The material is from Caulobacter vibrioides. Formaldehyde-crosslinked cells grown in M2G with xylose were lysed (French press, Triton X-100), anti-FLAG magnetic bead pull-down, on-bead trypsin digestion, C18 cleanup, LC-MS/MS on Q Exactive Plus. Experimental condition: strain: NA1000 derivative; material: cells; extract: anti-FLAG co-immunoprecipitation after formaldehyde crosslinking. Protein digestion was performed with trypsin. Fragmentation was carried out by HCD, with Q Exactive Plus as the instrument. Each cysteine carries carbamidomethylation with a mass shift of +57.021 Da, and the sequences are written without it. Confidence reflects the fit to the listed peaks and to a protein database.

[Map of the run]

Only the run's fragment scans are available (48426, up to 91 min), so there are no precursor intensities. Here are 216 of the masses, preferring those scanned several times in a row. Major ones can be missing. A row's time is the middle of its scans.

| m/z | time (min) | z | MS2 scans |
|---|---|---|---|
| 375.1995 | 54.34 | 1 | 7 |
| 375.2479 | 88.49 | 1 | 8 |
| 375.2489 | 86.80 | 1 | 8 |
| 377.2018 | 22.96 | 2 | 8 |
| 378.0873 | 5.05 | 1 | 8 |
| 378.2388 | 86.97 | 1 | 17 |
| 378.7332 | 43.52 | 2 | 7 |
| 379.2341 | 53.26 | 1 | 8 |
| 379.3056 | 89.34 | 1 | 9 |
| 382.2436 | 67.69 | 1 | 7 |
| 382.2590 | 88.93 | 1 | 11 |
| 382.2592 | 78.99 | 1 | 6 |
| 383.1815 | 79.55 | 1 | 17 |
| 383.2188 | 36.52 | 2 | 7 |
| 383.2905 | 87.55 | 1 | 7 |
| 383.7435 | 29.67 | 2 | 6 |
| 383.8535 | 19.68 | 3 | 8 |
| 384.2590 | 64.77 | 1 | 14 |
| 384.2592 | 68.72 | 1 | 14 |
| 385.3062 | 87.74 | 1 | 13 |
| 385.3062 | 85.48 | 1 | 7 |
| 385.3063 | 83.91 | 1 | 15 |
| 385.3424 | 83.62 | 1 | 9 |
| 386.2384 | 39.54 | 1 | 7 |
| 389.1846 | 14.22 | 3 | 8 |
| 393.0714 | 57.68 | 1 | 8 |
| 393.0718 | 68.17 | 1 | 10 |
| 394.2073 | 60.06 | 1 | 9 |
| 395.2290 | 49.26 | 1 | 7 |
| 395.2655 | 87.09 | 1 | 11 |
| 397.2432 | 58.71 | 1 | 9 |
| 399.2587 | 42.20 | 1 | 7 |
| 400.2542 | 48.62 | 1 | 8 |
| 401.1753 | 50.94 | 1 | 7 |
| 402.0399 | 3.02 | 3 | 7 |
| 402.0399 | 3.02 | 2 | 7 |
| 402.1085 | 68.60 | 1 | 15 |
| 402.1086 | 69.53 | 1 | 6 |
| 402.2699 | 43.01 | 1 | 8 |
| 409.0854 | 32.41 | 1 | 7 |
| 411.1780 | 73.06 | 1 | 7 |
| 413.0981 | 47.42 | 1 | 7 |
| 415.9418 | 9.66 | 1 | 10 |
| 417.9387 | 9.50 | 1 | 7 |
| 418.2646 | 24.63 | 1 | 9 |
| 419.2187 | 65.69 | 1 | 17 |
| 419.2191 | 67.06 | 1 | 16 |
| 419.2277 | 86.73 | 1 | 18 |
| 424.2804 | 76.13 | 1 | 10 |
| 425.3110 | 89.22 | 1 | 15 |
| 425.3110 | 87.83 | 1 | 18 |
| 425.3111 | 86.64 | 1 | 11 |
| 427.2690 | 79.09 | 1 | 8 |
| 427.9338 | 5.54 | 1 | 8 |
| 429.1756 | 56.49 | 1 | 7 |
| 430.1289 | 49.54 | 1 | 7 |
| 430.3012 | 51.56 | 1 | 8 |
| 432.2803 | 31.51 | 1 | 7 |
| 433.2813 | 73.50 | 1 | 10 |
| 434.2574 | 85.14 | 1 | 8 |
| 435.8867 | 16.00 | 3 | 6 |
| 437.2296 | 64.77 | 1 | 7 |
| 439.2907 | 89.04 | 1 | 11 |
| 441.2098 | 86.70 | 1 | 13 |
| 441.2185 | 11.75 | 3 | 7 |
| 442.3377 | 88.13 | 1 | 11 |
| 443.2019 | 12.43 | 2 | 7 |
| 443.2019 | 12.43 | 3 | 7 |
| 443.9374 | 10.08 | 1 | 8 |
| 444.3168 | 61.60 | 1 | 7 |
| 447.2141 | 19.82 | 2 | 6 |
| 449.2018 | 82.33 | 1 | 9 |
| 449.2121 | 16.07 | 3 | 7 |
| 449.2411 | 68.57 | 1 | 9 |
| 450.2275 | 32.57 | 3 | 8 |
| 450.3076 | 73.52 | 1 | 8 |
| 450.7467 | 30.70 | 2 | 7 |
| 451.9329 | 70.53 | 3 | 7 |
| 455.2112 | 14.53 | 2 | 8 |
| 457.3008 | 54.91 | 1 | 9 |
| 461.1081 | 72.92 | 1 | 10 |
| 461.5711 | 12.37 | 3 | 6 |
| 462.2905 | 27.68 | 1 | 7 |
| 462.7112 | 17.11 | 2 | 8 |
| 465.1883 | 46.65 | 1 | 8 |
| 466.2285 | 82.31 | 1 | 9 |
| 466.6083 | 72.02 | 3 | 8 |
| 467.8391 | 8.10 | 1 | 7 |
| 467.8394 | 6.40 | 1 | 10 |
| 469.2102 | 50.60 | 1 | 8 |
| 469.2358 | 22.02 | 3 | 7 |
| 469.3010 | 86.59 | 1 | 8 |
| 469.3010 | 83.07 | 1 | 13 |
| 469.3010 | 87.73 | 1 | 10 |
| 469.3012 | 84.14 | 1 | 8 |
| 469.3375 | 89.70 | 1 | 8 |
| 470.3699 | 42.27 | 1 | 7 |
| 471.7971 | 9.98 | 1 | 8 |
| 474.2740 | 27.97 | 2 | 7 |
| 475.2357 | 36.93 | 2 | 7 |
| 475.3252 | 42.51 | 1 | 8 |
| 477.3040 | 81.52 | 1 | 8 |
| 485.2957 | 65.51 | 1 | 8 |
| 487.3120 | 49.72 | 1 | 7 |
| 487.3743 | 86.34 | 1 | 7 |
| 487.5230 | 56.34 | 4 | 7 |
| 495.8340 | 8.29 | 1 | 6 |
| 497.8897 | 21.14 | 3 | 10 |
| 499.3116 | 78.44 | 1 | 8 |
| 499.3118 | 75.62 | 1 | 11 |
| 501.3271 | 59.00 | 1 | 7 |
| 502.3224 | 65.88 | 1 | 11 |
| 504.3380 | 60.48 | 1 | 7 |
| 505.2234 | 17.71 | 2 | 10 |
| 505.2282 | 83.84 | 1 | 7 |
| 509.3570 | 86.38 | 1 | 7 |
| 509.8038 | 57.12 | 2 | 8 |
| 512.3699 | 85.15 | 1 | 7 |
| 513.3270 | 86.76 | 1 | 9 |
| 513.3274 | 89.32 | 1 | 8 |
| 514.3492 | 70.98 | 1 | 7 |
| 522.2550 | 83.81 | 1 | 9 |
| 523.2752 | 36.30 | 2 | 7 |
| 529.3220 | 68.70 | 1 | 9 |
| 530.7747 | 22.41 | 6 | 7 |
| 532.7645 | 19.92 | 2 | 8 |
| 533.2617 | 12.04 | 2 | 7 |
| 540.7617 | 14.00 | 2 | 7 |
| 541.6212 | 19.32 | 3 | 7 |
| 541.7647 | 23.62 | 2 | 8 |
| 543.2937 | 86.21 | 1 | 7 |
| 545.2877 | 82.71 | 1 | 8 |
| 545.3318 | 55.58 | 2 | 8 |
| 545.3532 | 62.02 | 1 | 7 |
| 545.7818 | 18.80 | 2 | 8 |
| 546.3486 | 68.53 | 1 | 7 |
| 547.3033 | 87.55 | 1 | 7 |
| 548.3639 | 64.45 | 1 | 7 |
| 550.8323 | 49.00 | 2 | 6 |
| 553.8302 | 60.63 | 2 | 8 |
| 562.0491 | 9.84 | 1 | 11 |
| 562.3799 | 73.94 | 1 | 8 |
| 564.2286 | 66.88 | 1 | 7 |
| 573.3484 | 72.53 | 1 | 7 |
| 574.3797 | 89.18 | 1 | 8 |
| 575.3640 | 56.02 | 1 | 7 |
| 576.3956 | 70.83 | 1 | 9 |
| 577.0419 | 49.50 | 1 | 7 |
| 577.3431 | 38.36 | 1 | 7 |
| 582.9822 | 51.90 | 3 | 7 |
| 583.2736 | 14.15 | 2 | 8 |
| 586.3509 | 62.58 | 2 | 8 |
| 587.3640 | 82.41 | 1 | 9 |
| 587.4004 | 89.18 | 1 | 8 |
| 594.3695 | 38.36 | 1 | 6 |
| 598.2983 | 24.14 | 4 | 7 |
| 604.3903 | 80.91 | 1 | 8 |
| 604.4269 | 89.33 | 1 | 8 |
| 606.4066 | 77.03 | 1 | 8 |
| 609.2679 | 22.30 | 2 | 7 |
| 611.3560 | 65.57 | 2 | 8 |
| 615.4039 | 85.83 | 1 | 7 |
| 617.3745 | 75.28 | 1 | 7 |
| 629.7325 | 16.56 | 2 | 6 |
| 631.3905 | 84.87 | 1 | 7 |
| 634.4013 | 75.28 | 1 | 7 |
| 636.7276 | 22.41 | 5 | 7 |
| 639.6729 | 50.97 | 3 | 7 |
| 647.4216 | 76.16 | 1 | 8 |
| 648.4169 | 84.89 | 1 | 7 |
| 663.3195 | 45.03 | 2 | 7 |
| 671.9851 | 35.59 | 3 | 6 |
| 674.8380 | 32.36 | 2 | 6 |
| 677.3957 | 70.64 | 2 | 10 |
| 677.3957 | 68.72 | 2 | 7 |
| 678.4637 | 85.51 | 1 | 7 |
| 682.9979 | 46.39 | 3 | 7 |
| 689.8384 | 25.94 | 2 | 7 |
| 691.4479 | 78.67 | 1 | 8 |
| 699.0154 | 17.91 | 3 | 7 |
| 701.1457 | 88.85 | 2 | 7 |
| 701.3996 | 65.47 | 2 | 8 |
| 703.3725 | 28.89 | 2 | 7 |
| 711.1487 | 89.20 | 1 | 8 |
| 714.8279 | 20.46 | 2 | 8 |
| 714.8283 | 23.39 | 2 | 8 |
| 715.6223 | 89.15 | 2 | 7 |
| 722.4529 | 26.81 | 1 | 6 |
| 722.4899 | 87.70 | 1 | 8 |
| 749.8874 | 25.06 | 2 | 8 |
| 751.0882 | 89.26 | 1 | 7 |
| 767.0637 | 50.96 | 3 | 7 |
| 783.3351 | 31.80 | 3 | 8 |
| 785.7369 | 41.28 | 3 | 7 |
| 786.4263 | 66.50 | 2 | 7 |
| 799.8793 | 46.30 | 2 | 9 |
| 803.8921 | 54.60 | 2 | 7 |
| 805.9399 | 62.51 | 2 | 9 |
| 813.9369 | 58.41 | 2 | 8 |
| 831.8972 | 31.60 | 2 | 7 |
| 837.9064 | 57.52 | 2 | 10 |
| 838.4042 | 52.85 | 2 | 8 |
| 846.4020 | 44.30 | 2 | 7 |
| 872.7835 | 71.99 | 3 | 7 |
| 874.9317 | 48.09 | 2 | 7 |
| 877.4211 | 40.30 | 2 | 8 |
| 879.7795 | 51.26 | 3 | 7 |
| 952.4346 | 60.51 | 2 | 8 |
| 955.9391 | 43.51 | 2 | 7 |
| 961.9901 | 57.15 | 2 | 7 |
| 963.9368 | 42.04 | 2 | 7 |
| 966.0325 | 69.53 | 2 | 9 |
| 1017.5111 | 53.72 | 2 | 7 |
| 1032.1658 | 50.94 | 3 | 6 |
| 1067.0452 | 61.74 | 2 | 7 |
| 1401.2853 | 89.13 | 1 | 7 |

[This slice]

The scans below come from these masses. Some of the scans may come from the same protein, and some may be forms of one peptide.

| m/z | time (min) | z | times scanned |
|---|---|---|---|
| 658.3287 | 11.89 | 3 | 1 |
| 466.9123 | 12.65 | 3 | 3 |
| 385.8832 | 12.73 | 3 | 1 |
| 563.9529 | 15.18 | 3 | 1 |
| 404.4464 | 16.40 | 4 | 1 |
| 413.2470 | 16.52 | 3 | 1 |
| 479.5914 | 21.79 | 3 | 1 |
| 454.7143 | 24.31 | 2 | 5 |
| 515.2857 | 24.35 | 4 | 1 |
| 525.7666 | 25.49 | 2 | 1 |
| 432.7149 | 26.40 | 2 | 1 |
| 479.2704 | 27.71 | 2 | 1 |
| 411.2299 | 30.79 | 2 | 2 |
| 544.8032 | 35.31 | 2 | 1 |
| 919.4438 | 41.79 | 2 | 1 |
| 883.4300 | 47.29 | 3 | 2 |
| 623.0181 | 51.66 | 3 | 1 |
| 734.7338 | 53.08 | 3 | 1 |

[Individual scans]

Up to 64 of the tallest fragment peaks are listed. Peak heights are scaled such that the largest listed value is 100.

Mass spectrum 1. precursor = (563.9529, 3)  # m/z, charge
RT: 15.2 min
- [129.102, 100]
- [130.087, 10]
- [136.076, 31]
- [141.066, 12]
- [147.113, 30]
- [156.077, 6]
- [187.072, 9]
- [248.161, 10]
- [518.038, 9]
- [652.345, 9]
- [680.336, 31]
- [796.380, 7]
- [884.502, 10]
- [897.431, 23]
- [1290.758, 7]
Fragment matches: 147.11 [y1+ +K], 248.16 [y2+ +T], 796.38 [y7+], 897.43 [y8+ +T], 187.07 [b2+ +AD], 680.34 [b6+], 129.10 [y1-H2O+], 130.09 [y1-NH3+], 652.35 [a6+], 136.08 [imm(Y)]
Proposed peptide: ADVKEHLTAENAYTK
Conf.: highly likely
Not ruled out: none

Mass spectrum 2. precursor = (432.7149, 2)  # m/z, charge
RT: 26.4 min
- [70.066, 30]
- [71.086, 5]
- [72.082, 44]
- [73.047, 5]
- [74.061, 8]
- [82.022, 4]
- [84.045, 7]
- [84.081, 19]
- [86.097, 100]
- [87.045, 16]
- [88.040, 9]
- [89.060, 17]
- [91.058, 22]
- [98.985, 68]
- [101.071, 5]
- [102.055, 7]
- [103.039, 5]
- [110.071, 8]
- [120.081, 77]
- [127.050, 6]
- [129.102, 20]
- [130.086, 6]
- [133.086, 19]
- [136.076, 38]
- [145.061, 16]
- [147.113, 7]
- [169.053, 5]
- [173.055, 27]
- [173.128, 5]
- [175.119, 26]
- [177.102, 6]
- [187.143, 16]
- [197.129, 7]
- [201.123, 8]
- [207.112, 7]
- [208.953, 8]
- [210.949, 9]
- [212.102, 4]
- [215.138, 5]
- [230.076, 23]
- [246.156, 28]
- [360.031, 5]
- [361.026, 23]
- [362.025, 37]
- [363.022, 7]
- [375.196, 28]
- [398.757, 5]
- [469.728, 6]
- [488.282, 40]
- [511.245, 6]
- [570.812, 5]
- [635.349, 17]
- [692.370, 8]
Fragment matches: 175.12 [y1+ +R], 246.16 [y2+ +A], 375.20 [y3+ +E], 488.28 [y4+ +L], 635.35 [y5+ +F], 692.37 [y6+ +G], 173.06 [b2+ +DG], 230.08 [b3+ +G], 88.04 [a1+], 145.06 [a2+], 84.05 [imm(E-H2O)], 86.10 [imm(L/I)], 102.06 [imm(E)], 120.08 [imm(F)]
Proposed peptide: DGGFLEAR
Conf.: almost certain
Not ruled out: none

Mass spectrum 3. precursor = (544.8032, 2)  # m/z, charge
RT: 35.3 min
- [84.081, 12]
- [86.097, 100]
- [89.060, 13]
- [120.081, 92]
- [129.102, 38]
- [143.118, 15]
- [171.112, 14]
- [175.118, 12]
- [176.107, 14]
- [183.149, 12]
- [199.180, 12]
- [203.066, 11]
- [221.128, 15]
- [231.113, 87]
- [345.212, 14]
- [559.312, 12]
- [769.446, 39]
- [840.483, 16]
Fragment matches: 345.21 [y3+ +TPK], 559.31 [y5+ +VD], 769.45 [y7+ +PL], 840.48 [y8+ +A], 129.10 [y1-H2O+], 231.11 [b2-H2O+], 221.13 [a2+], 84.08 [imm(K-NH3)], 86.10 [imm(L/I)], 120.08 [imm(F)]
Proposed peptide: FTAPLVDTPK
Conf.: highly likely
Not ruled out: none

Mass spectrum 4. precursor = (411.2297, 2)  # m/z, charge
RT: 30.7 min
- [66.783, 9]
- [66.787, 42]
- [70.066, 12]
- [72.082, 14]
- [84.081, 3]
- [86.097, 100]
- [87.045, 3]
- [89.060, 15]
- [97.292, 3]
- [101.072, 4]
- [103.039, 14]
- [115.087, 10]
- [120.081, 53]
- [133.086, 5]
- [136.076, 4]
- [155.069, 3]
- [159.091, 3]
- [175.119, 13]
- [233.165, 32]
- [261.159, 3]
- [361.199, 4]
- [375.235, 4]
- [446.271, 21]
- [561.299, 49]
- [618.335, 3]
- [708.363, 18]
Fragment matches: 175.12 [y1+ +R], 375.24 [y3+ +SL], 446.27 [y4+ +A], 561.30 [y5+ +D], 708.36 [y6+ +F], 261.16 [b2+ +LF], 233.17 [a2+], 86.10 [imm(L/I)], 120.08 [imm(F)]
Proposed peptide: LFDASLR
Conf.: almost certain
Not ruled out: none

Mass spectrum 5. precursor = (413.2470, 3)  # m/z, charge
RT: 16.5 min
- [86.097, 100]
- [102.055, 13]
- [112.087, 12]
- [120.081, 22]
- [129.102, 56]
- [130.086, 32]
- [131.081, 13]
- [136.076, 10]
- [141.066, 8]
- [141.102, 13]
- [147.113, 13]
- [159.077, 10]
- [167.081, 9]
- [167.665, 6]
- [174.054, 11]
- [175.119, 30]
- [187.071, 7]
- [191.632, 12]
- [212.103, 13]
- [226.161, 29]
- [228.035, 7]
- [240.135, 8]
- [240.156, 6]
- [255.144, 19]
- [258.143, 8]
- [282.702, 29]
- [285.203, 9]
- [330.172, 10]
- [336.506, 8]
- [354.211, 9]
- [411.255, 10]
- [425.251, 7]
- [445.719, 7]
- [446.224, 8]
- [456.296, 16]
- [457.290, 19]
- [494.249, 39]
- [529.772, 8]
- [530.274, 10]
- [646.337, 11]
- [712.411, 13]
Fragment matches: 147.11 [y1+ +K], 646.34 [y6+], 285.20 [b2+ +RK], 191.63 [b3++ +P], 240.16 [b4++ +P], 354.21 [b6++ +LD], 425.25 [b8++ +AA], 129.10 [y1-H2O+], 130.09 [y1-NH3+], 258.14 [y2-H2O+], 86.10 [imm(L/I)], 102.06 [imm(E)], 112.09 [imm(R-NH3)]
Proposed peptide: RKPPLDAALEK
Conf.: almost certain
Not ruled out: none

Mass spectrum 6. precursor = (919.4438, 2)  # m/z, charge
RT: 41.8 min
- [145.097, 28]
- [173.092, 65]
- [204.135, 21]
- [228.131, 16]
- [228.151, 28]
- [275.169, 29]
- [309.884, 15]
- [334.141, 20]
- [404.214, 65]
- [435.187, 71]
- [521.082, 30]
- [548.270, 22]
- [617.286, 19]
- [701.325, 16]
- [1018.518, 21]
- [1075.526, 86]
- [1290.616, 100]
Fragment matches: 204.14 [y2+ +GK], 275.17 [y3+ +A], 404.21 [y4+ +E], 1075.53 [y11+], 1290.62 [y13+ +SQ], 173.09 [b2+ +TA], 435.19 [b4+ +FD], 548.27 [b5+ +L], 145.10 [a2+], 334.14 [int AFD]
Proposed peptide: TAFDLSQGGESELVEAGK
Conf.: highly likely
Not ruled out: none

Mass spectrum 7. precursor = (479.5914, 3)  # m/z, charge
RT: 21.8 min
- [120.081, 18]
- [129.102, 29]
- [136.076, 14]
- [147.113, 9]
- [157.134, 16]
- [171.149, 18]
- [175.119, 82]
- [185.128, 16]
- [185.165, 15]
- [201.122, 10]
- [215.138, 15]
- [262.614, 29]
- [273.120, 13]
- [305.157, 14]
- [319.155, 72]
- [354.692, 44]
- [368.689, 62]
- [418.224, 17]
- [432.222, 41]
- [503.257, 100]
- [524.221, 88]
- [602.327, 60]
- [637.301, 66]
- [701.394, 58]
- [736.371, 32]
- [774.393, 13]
Fragment matches: 175.12 [y1+ +R], 432.22 [y4+ +AAD], 503.26 [y5+ +A], 602.33 [y6+ +V], 701.39 [y7+ +V], 524.22 [b4+], 262.61 [b4++], 637.30 [b5+ +L], 319.16 [b5++], 736.37 [b6+ +V], 368.69 [b6++], 418.22 [b7++ +V], 273.12 [y2-NH3+]
Proposed peptide: DDRHLVVVAAADR
Conf.: almost certain
Not ruled out: none

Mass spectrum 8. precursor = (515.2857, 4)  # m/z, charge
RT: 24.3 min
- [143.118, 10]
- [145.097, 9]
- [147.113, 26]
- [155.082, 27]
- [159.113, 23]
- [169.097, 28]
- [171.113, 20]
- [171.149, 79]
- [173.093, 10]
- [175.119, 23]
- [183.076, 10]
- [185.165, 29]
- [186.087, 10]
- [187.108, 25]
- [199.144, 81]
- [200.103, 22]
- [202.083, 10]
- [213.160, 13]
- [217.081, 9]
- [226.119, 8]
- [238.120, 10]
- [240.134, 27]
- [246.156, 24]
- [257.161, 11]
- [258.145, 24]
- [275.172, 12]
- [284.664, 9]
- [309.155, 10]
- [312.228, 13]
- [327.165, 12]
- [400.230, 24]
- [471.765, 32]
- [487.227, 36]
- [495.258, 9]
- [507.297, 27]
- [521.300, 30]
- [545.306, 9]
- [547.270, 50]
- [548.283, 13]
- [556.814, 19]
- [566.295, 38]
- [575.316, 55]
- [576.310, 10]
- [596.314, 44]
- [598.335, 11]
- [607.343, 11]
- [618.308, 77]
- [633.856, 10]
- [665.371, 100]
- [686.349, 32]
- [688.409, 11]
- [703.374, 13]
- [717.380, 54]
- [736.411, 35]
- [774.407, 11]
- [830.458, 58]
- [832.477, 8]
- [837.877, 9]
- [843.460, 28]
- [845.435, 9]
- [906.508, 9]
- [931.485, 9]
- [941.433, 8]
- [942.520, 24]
Fragment matches: 147.11 [y1+ +K], 275.17 [y2+ +Q], 575.32 [y5+ +SNV], 703.37 [y6+ +Q], 774.41 [y7+ +A], 845.44 [y8+ +A], 942.52 [b9+], 471.77 [b9++], 521.30 [b10++ +V], 556.81 [b11++ +A], 607.34 [b12++ +T], 257.16 [y2-H2O+], 258.15 [y2-NH3+], 686.35 [y6-NH3+], 598.34 [b12-H2O++], 633.86 [b13-H2O++]
Proposed peptide: VKKGESLEAVATAAQSNVQK
Conf.: highly likely
Not ruled out: none

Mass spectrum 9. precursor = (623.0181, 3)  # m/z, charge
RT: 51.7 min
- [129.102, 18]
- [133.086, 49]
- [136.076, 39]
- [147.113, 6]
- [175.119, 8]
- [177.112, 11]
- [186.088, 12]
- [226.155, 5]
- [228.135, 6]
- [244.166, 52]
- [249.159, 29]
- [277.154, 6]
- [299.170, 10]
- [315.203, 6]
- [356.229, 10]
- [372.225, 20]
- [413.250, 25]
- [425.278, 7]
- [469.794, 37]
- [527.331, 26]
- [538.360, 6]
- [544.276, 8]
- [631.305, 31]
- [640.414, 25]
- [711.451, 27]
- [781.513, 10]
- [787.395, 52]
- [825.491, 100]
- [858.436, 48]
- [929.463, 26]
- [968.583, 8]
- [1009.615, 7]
Fragment matches: 147.11 [y1+ +K], 244.17 [y2+ +P], 315.20 [y3+ +A], 372.23 [y4+ +G], 544.28 [y6+ +GD], 631.31 [y7+ +S], 787.40 [y9+ +GV], 858.44 [y10+ +A], 929.46 [y11+ +A], 527.33 [b5+], 640.41 [b6+ +I], 711.45 [b7+ +A], 356.23 [b7++], 825.49 [b8+ +N], 413.25 [b8++], 469.79 [b9++ +L], 1009.62 [b10+ +A], 129.10 [y1-H2O+], 226.16 [y2-H2O+], 186.09 [int AN], 228.14 [int NL], 299.17 [int IAN]
Proposed peptide: RLASVIANLAAGVSGDGAPK
Conf.: almost certain
Not ruled out: none

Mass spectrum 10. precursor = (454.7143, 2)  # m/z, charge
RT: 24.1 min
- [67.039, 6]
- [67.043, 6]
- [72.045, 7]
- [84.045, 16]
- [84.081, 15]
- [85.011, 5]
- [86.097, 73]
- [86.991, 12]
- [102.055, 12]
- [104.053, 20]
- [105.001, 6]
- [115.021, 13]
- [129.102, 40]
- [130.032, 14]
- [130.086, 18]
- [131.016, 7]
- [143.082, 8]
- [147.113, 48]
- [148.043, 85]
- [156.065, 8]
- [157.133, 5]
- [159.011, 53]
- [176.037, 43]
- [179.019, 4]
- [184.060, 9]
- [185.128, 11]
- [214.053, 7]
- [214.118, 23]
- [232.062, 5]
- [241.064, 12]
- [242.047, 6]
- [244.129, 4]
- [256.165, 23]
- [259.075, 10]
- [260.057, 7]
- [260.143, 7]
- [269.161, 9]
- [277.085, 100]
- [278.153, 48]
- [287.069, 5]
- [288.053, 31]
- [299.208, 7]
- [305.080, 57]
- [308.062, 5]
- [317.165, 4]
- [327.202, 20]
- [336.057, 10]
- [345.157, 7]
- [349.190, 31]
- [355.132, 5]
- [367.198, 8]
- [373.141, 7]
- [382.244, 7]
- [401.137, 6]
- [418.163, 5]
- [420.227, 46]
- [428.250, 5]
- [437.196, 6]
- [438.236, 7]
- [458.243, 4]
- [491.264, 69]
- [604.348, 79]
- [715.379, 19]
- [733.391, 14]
Fragment matches: no ion series assigned
Proposed peptide: none found

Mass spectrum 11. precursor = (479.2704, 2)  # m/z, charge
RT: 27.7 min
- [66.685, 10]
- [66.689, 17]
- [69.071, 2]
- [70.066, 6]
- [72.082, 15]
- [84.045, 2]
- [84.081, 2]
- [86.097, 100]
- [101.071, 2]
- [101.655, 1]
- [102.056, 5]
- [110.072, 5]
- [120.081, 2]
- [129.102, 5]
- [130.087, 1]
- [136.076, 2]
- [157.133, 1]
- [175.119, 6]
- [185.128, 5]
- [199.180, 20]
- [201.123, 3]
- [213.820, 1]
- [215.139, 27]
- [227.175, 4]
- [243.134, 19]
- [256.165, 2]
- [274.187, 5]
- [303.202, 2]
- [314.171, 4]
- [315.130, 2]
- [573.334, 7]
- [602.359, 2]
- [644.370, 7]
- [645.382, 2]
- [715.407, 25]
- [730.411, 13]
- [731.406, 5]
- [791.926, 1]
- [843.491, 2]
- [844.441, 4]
Fragment matches: 175.12 [y1+ +R], 274.19 [y2+ +V], 573.33 [y5+ +GLE], 644.37 [y6+ +A], 715.41 [y7+ +A], 243.13 [b2+ +LE], 314.17 [b3+ +A], 215.14 [a2+], 72.08 [imm(V)], 84.05 [imm(E-H2O)], 86.10 [imm(L/I)], 102.06 [imm(E)]
Proposed peptide: LEAAGLEVR
Conf.: almost certain
Not ruled out: none

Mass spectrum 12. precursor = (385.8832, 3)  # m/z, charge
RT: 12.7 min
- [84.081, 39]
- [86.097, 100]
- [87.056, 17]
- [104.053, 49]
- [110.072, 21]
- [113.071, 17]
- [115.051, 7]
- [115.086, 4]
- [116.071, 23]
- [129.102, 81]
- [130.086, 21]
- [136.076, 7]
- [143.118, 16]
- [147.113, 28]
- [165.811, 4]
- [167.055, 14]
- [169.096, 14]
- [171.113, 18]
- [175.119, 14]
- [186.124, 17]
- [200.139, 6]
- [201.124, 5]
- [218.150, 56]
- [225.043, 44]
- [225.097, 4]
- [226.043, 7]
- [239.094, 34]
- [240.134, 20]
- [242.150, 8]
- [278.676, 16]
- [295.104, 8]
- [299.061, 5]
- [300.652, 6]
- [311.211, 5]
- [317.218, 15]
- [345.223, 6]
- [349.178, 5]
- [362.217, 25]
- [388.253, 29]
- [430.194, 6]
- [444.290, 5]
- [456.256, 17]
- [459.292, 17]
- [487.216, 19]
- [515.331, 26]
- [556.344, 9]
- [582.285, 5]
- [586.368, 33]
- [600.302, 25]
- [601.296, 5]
Fragment matches: 147.11 [y1+ +K], 218.15 [y2+ +A], 317.22 [y3+ +V], 388.25 [y4+ +A], 459.29 [y5+ +A], 556.34 [y6+ +P], 278.68 [y6++], 171.11 [b2+ +LG], 600.30 [b6+], 300.65 [b6++], 349.18 [b7++ +P], 129.10 [y1-H2O+], 130.09 [y1-NH3+], 200.14 [y2-H2O+], 201.12 [y2-NH3+], 582.29 [b6-H2O+], 143.12 [a2+], 240.13 [int PAA], 242.15 [int AAV], 430.19 [int KGED], 84.08 [imm(K-NH3)], 86.10 [imm(L/I)]
Proposed peptide: LGKGEDPAAVAK
Conf.: almost certain
Not ruled out: none
Likely interfering peptide: GGMTSHAAVVAR [z=3] - 115.05 [b2+], 175.12 [y1+], 345.22 [y3+], 444.29 [y4+], 515.33 [y5+], 586.37 [y6+]

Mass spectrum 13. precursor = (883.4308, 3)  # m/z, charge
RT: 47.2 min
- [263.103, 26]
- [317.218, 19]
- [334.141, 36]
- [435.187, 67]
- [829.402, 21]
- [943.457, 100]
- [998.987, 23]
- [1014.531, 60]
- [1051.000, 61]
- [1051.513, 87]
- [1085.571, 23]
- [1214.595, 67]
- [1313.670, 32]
Relative to scan 6, the neutral mass is about 810.40 Da heavier. Shared peaks include that scan's b4+. Moved by the same mass: scan 6's y2+ to 1014.53 (y9+ here), y3+ to 1085.57 (y10+ here), y4+ to 1214.60 (y11+ here).
Fragment matches: 317.22 [y3+ +AVK], 829.40 [y7+], 1014.53 [y9+ +GK], 1085.57 [y10+ +A], 1214.60 [y11+ +E], 1313.67 [y12+ +V], 943.46 [y18++], 1051.00 [y20++ +SQ], 435.19 [b4+], 998.99 [y19-NH3++], 263.10 [int FD], 334.14 [int AFD]
Proposed peptide: TAFDLSQGGESELVEAGKGEYYAVK
Conf.: highly likely
Not ruled out: none

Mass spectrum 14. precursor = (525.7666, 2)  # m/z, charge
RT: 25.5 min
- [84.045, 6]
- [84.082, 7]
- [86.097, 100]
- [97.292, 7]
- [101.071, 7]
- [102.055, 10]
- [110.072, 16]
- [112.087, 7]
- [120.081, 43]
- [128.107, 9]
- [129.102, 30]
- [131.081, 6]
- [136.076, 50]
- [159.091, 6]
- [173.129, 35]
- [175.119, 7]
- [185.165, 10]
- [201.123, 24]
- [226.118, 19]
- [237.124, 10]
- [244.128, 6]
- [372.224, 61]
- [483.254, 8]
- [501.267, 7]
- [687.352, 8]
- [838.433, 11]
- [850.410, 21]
Fragment matches: 372.22 [y3+ +PQK], 501.27 [y4+ +E], 687.35 [y5+ +W], 850.41 [y6+ +Y], 201.12 [b2+ +VT], 129.10 [y1-H2O+], 483.25 [y4-H2O+], 173.13 [a2+], 226.12 [int PQ], 84.05 [imm(E-H2O)], 84.08 [imm(K-NH3)], 101.07 [imm(Q)], 102.06 [imm(E)], 136.08 [imm(Y)], 159.09 [imm(W)]
Proposed peptide: VTYWEPQK
Conf.: almost certain
Not ruled out: none

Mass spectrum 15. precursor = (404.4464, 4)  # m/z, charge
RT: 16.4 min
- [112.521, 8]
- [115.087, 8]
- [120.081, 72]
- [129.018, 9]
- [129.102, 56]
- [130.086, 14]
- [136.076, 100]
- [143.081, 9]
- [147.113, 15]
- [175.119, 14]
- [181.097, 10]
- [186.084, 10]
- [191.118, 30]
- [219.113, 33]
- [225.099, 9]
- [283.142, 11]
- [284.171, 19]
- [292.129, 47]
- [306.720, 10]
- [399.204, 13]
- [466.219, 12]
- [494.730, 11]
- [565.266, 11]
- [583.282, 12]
Fragment matches: 147.11 [y1+ +K], 284.17 [y2+ +H], 399.20 [y3+ +D], 583.28 [y5+ +SP], 466.22 [y13+++], 219.11 [b2+ +AF], 129.10 [y1-H2O+], 130.09 [y1-NH3+], 565.27 [y5-H2O+], 283.14 [y5-H2O++], 494.73 [y10-H2O++], 191.12 [a2+], 115.09 [int AA-CO], 143.08 [int AA], 225.10 [int SH], 292.13 [int YQ], 120.08 [imm(F)], 136.08 [imm(Y)]
Proposed peptide: AFYQVGAASHSPDHK
Conf.: highly likely
Not ruled out: none

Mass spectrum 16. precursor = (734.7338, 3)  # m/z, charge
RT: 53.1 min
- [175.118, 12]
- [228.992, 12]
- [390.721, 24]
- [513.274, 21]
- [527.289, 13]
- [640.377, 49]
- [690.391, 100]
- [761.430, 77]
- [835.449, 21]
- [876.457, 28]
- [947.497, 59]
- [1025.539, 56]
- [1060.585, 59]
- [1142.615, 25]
Fragment matches: 175.12 [y1+ +R], 690.39 [y6+], 761.43 [y7+ +A], 876.46 [y8+ +D], 947.50 [y9+ +A], 1060.59 [y10+ +L], 527.29 [b5+], 640.38 [b6+ +I], 1142.62 [b12+], 390.72 [b8-H2O++], 1025.54 [b11-H2O+], 513.27 [b11-H2O++]
Proposed peptide: RADAIITGSGTVLADAPAFTVR
Conf.: highly likely
Not ruled out: none

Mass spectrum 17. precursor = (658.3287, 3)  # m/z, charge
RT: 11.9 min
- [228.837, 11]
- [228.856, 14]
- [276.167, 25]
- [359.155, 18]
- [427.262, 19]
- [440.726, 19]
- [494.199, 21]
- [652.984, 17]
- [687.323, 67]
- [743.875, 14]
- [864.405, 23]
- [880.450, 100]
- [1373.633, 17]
Fragment matches: 276.17 [y2+ +TR], 880.45 [y7+], 440.73 [y7++], 1373.63 [y12+], 687.32 [y12++], 743.88 [y13++ +I], 359.16 [int TQE], 494.20 [int PSGHD]
Proposed peptide: KTQEIPSGHDPSKYETR
Conf.: highly likely
Not ruled out: none

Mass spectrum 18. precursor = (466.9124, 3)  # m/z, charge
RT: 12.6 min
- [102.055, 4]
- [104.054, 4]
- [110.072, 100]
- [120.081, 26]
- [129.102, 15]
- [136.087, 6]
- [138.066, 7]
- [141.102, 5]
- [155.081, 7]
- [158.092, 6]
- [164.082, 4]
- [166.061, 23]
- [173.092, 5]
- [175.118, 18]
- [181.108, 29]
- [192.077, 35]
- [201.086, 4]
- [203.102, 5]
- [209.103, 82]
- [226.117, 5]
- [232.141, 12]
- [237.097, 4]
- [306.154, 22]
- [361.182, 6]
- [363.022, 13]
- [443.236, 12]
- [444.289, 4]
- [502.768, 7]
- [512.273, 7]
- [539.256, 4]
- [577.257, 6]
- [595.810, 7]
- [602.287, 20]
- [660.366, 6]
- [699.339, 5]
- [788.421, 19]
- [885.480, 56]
Fragment matches: 175.12 [y1+ +R], 232.14 [y2+ +G], 444.29 [y4+ +LV], 660.37 [y6+ +SE], 788.42 [y8+ +GA], 885.48 [y9+ +P], 443.24 [y9++], 595.81 [y12++ +PAH], 209.10 [b2+ +AH], 306.15 [b3+ +P], 158.09 [y1-NH3+], 502.77 [y10-H2O++], 361.18 [b8-H2O++], 181.11 [a2+], 155.08 [int PG], 226.12 [int PGA], 102.06 [imm(E)], 110.07 [imm(H)]
Proposed peptide: AHPAHPGASELVGR
Conf.: almost certain
Not ruled out: none

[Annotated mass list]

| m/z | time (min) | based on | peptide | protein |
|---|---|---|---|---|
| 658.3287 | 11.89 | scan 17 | KTQEIPSGHDPSKYETR | ptrB |
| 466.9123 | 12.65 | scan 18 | AHPAHPGASELVGR | 2,5-dioxovalerate dehydrogenase (A0A0H3CBS0) |
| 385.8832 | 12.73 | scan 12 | LGKGEDPAAVAK | Parvulin-like PPIase (A0A0H3C975) |
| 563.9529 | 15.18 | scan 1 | ADVKEHLTAENAYTK | ptrB |
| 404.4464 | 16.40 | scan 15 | AFYQVGAASHSPDHK | ptrB |
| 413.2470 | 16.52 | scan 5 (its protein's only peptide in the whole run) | RKPPLDAALEK | Conserved hypothetical cytosolic protein (A0A0H3C5R2) (rests on one peptide) |
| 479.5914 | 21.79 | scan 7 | DDRHLVVVAAADR | atpG |
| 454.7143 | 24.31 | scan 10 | unknown | - |
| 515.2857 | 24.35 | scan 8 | VKKGESLEAVATAAQSNVQK | Parvulin-like PPIase (A0A0H3C975) |
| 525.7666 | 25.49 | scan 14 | VTYWEPQK | ptrB |
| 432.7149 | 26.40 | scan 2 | DGGFLEAR | 2,5-dioxovalerate dehydrogenase (A0A0H3CBS0) |
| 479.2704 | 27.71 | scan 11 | LEAAGLEVR | Riboflavin biosynthesis protein RibD (A0A0H3C5Y7) |
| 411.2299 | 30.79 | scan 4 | LFDASLR | atpH |
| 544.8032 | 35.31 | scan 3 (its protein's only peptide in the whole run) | FTAPLVDTPK | TonB-dependent receptor (Q9AC38) (rests on one peptide) |
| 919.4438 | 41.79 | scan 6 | TAFDLSQGGESELVEAGK | Parvulin-like PPIase (A0A0H3C975) |
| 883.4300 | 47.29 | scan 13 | TAFDLSQGGESELVEAGKGEYYAVK | Parvulin-like PPIase (A0A0H3C975) |
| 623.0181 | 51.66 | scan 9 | RLASVIANLAAGVSGDGAPK | atpG |
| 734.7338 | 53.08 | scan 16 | RADAIITGSGTVLADAPAFTVR | Riboflavin biosynthesis protein RibD (A0A0H3C5Y7) |

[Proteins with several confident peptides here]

- Scans 1, 14, 15 and 17: 4 peptides of Protease II PtrB (ptrB, A0A0H3C724). These scans cover residues 81-95, 169-183, 447-463 and 667-674 of its 730 residues.
- Scans 2 and 18: 2 peptides of 2,5-dioxovalerate dehydrogenase (CCNA_02881, A0A0H3CBS0). These scans cover residues 120-127 and 186-199 of its 528 residues.
- Scans 6, 8, 12 and 13: 4 peptides of Parvulin-like PPIase (CCNA_01971, A0A0H3C975). These scans cover residues 297-308, 444-468 and 511-530 of its 654 residues.
- Scans 7 and 9: 2 peptides of ATP synthase gamma chain (atpG, B8H5I1). These scans cover residues 48-67 and 75-87 of its 291 residues.
- Scans 11 and 16: 2 peptides of Riboflavin biosynthesis protein RibD (CCNA_00929, A0A0H3C5Y7). These scans cover residues 128-136 and 207-228 of its 331 residues.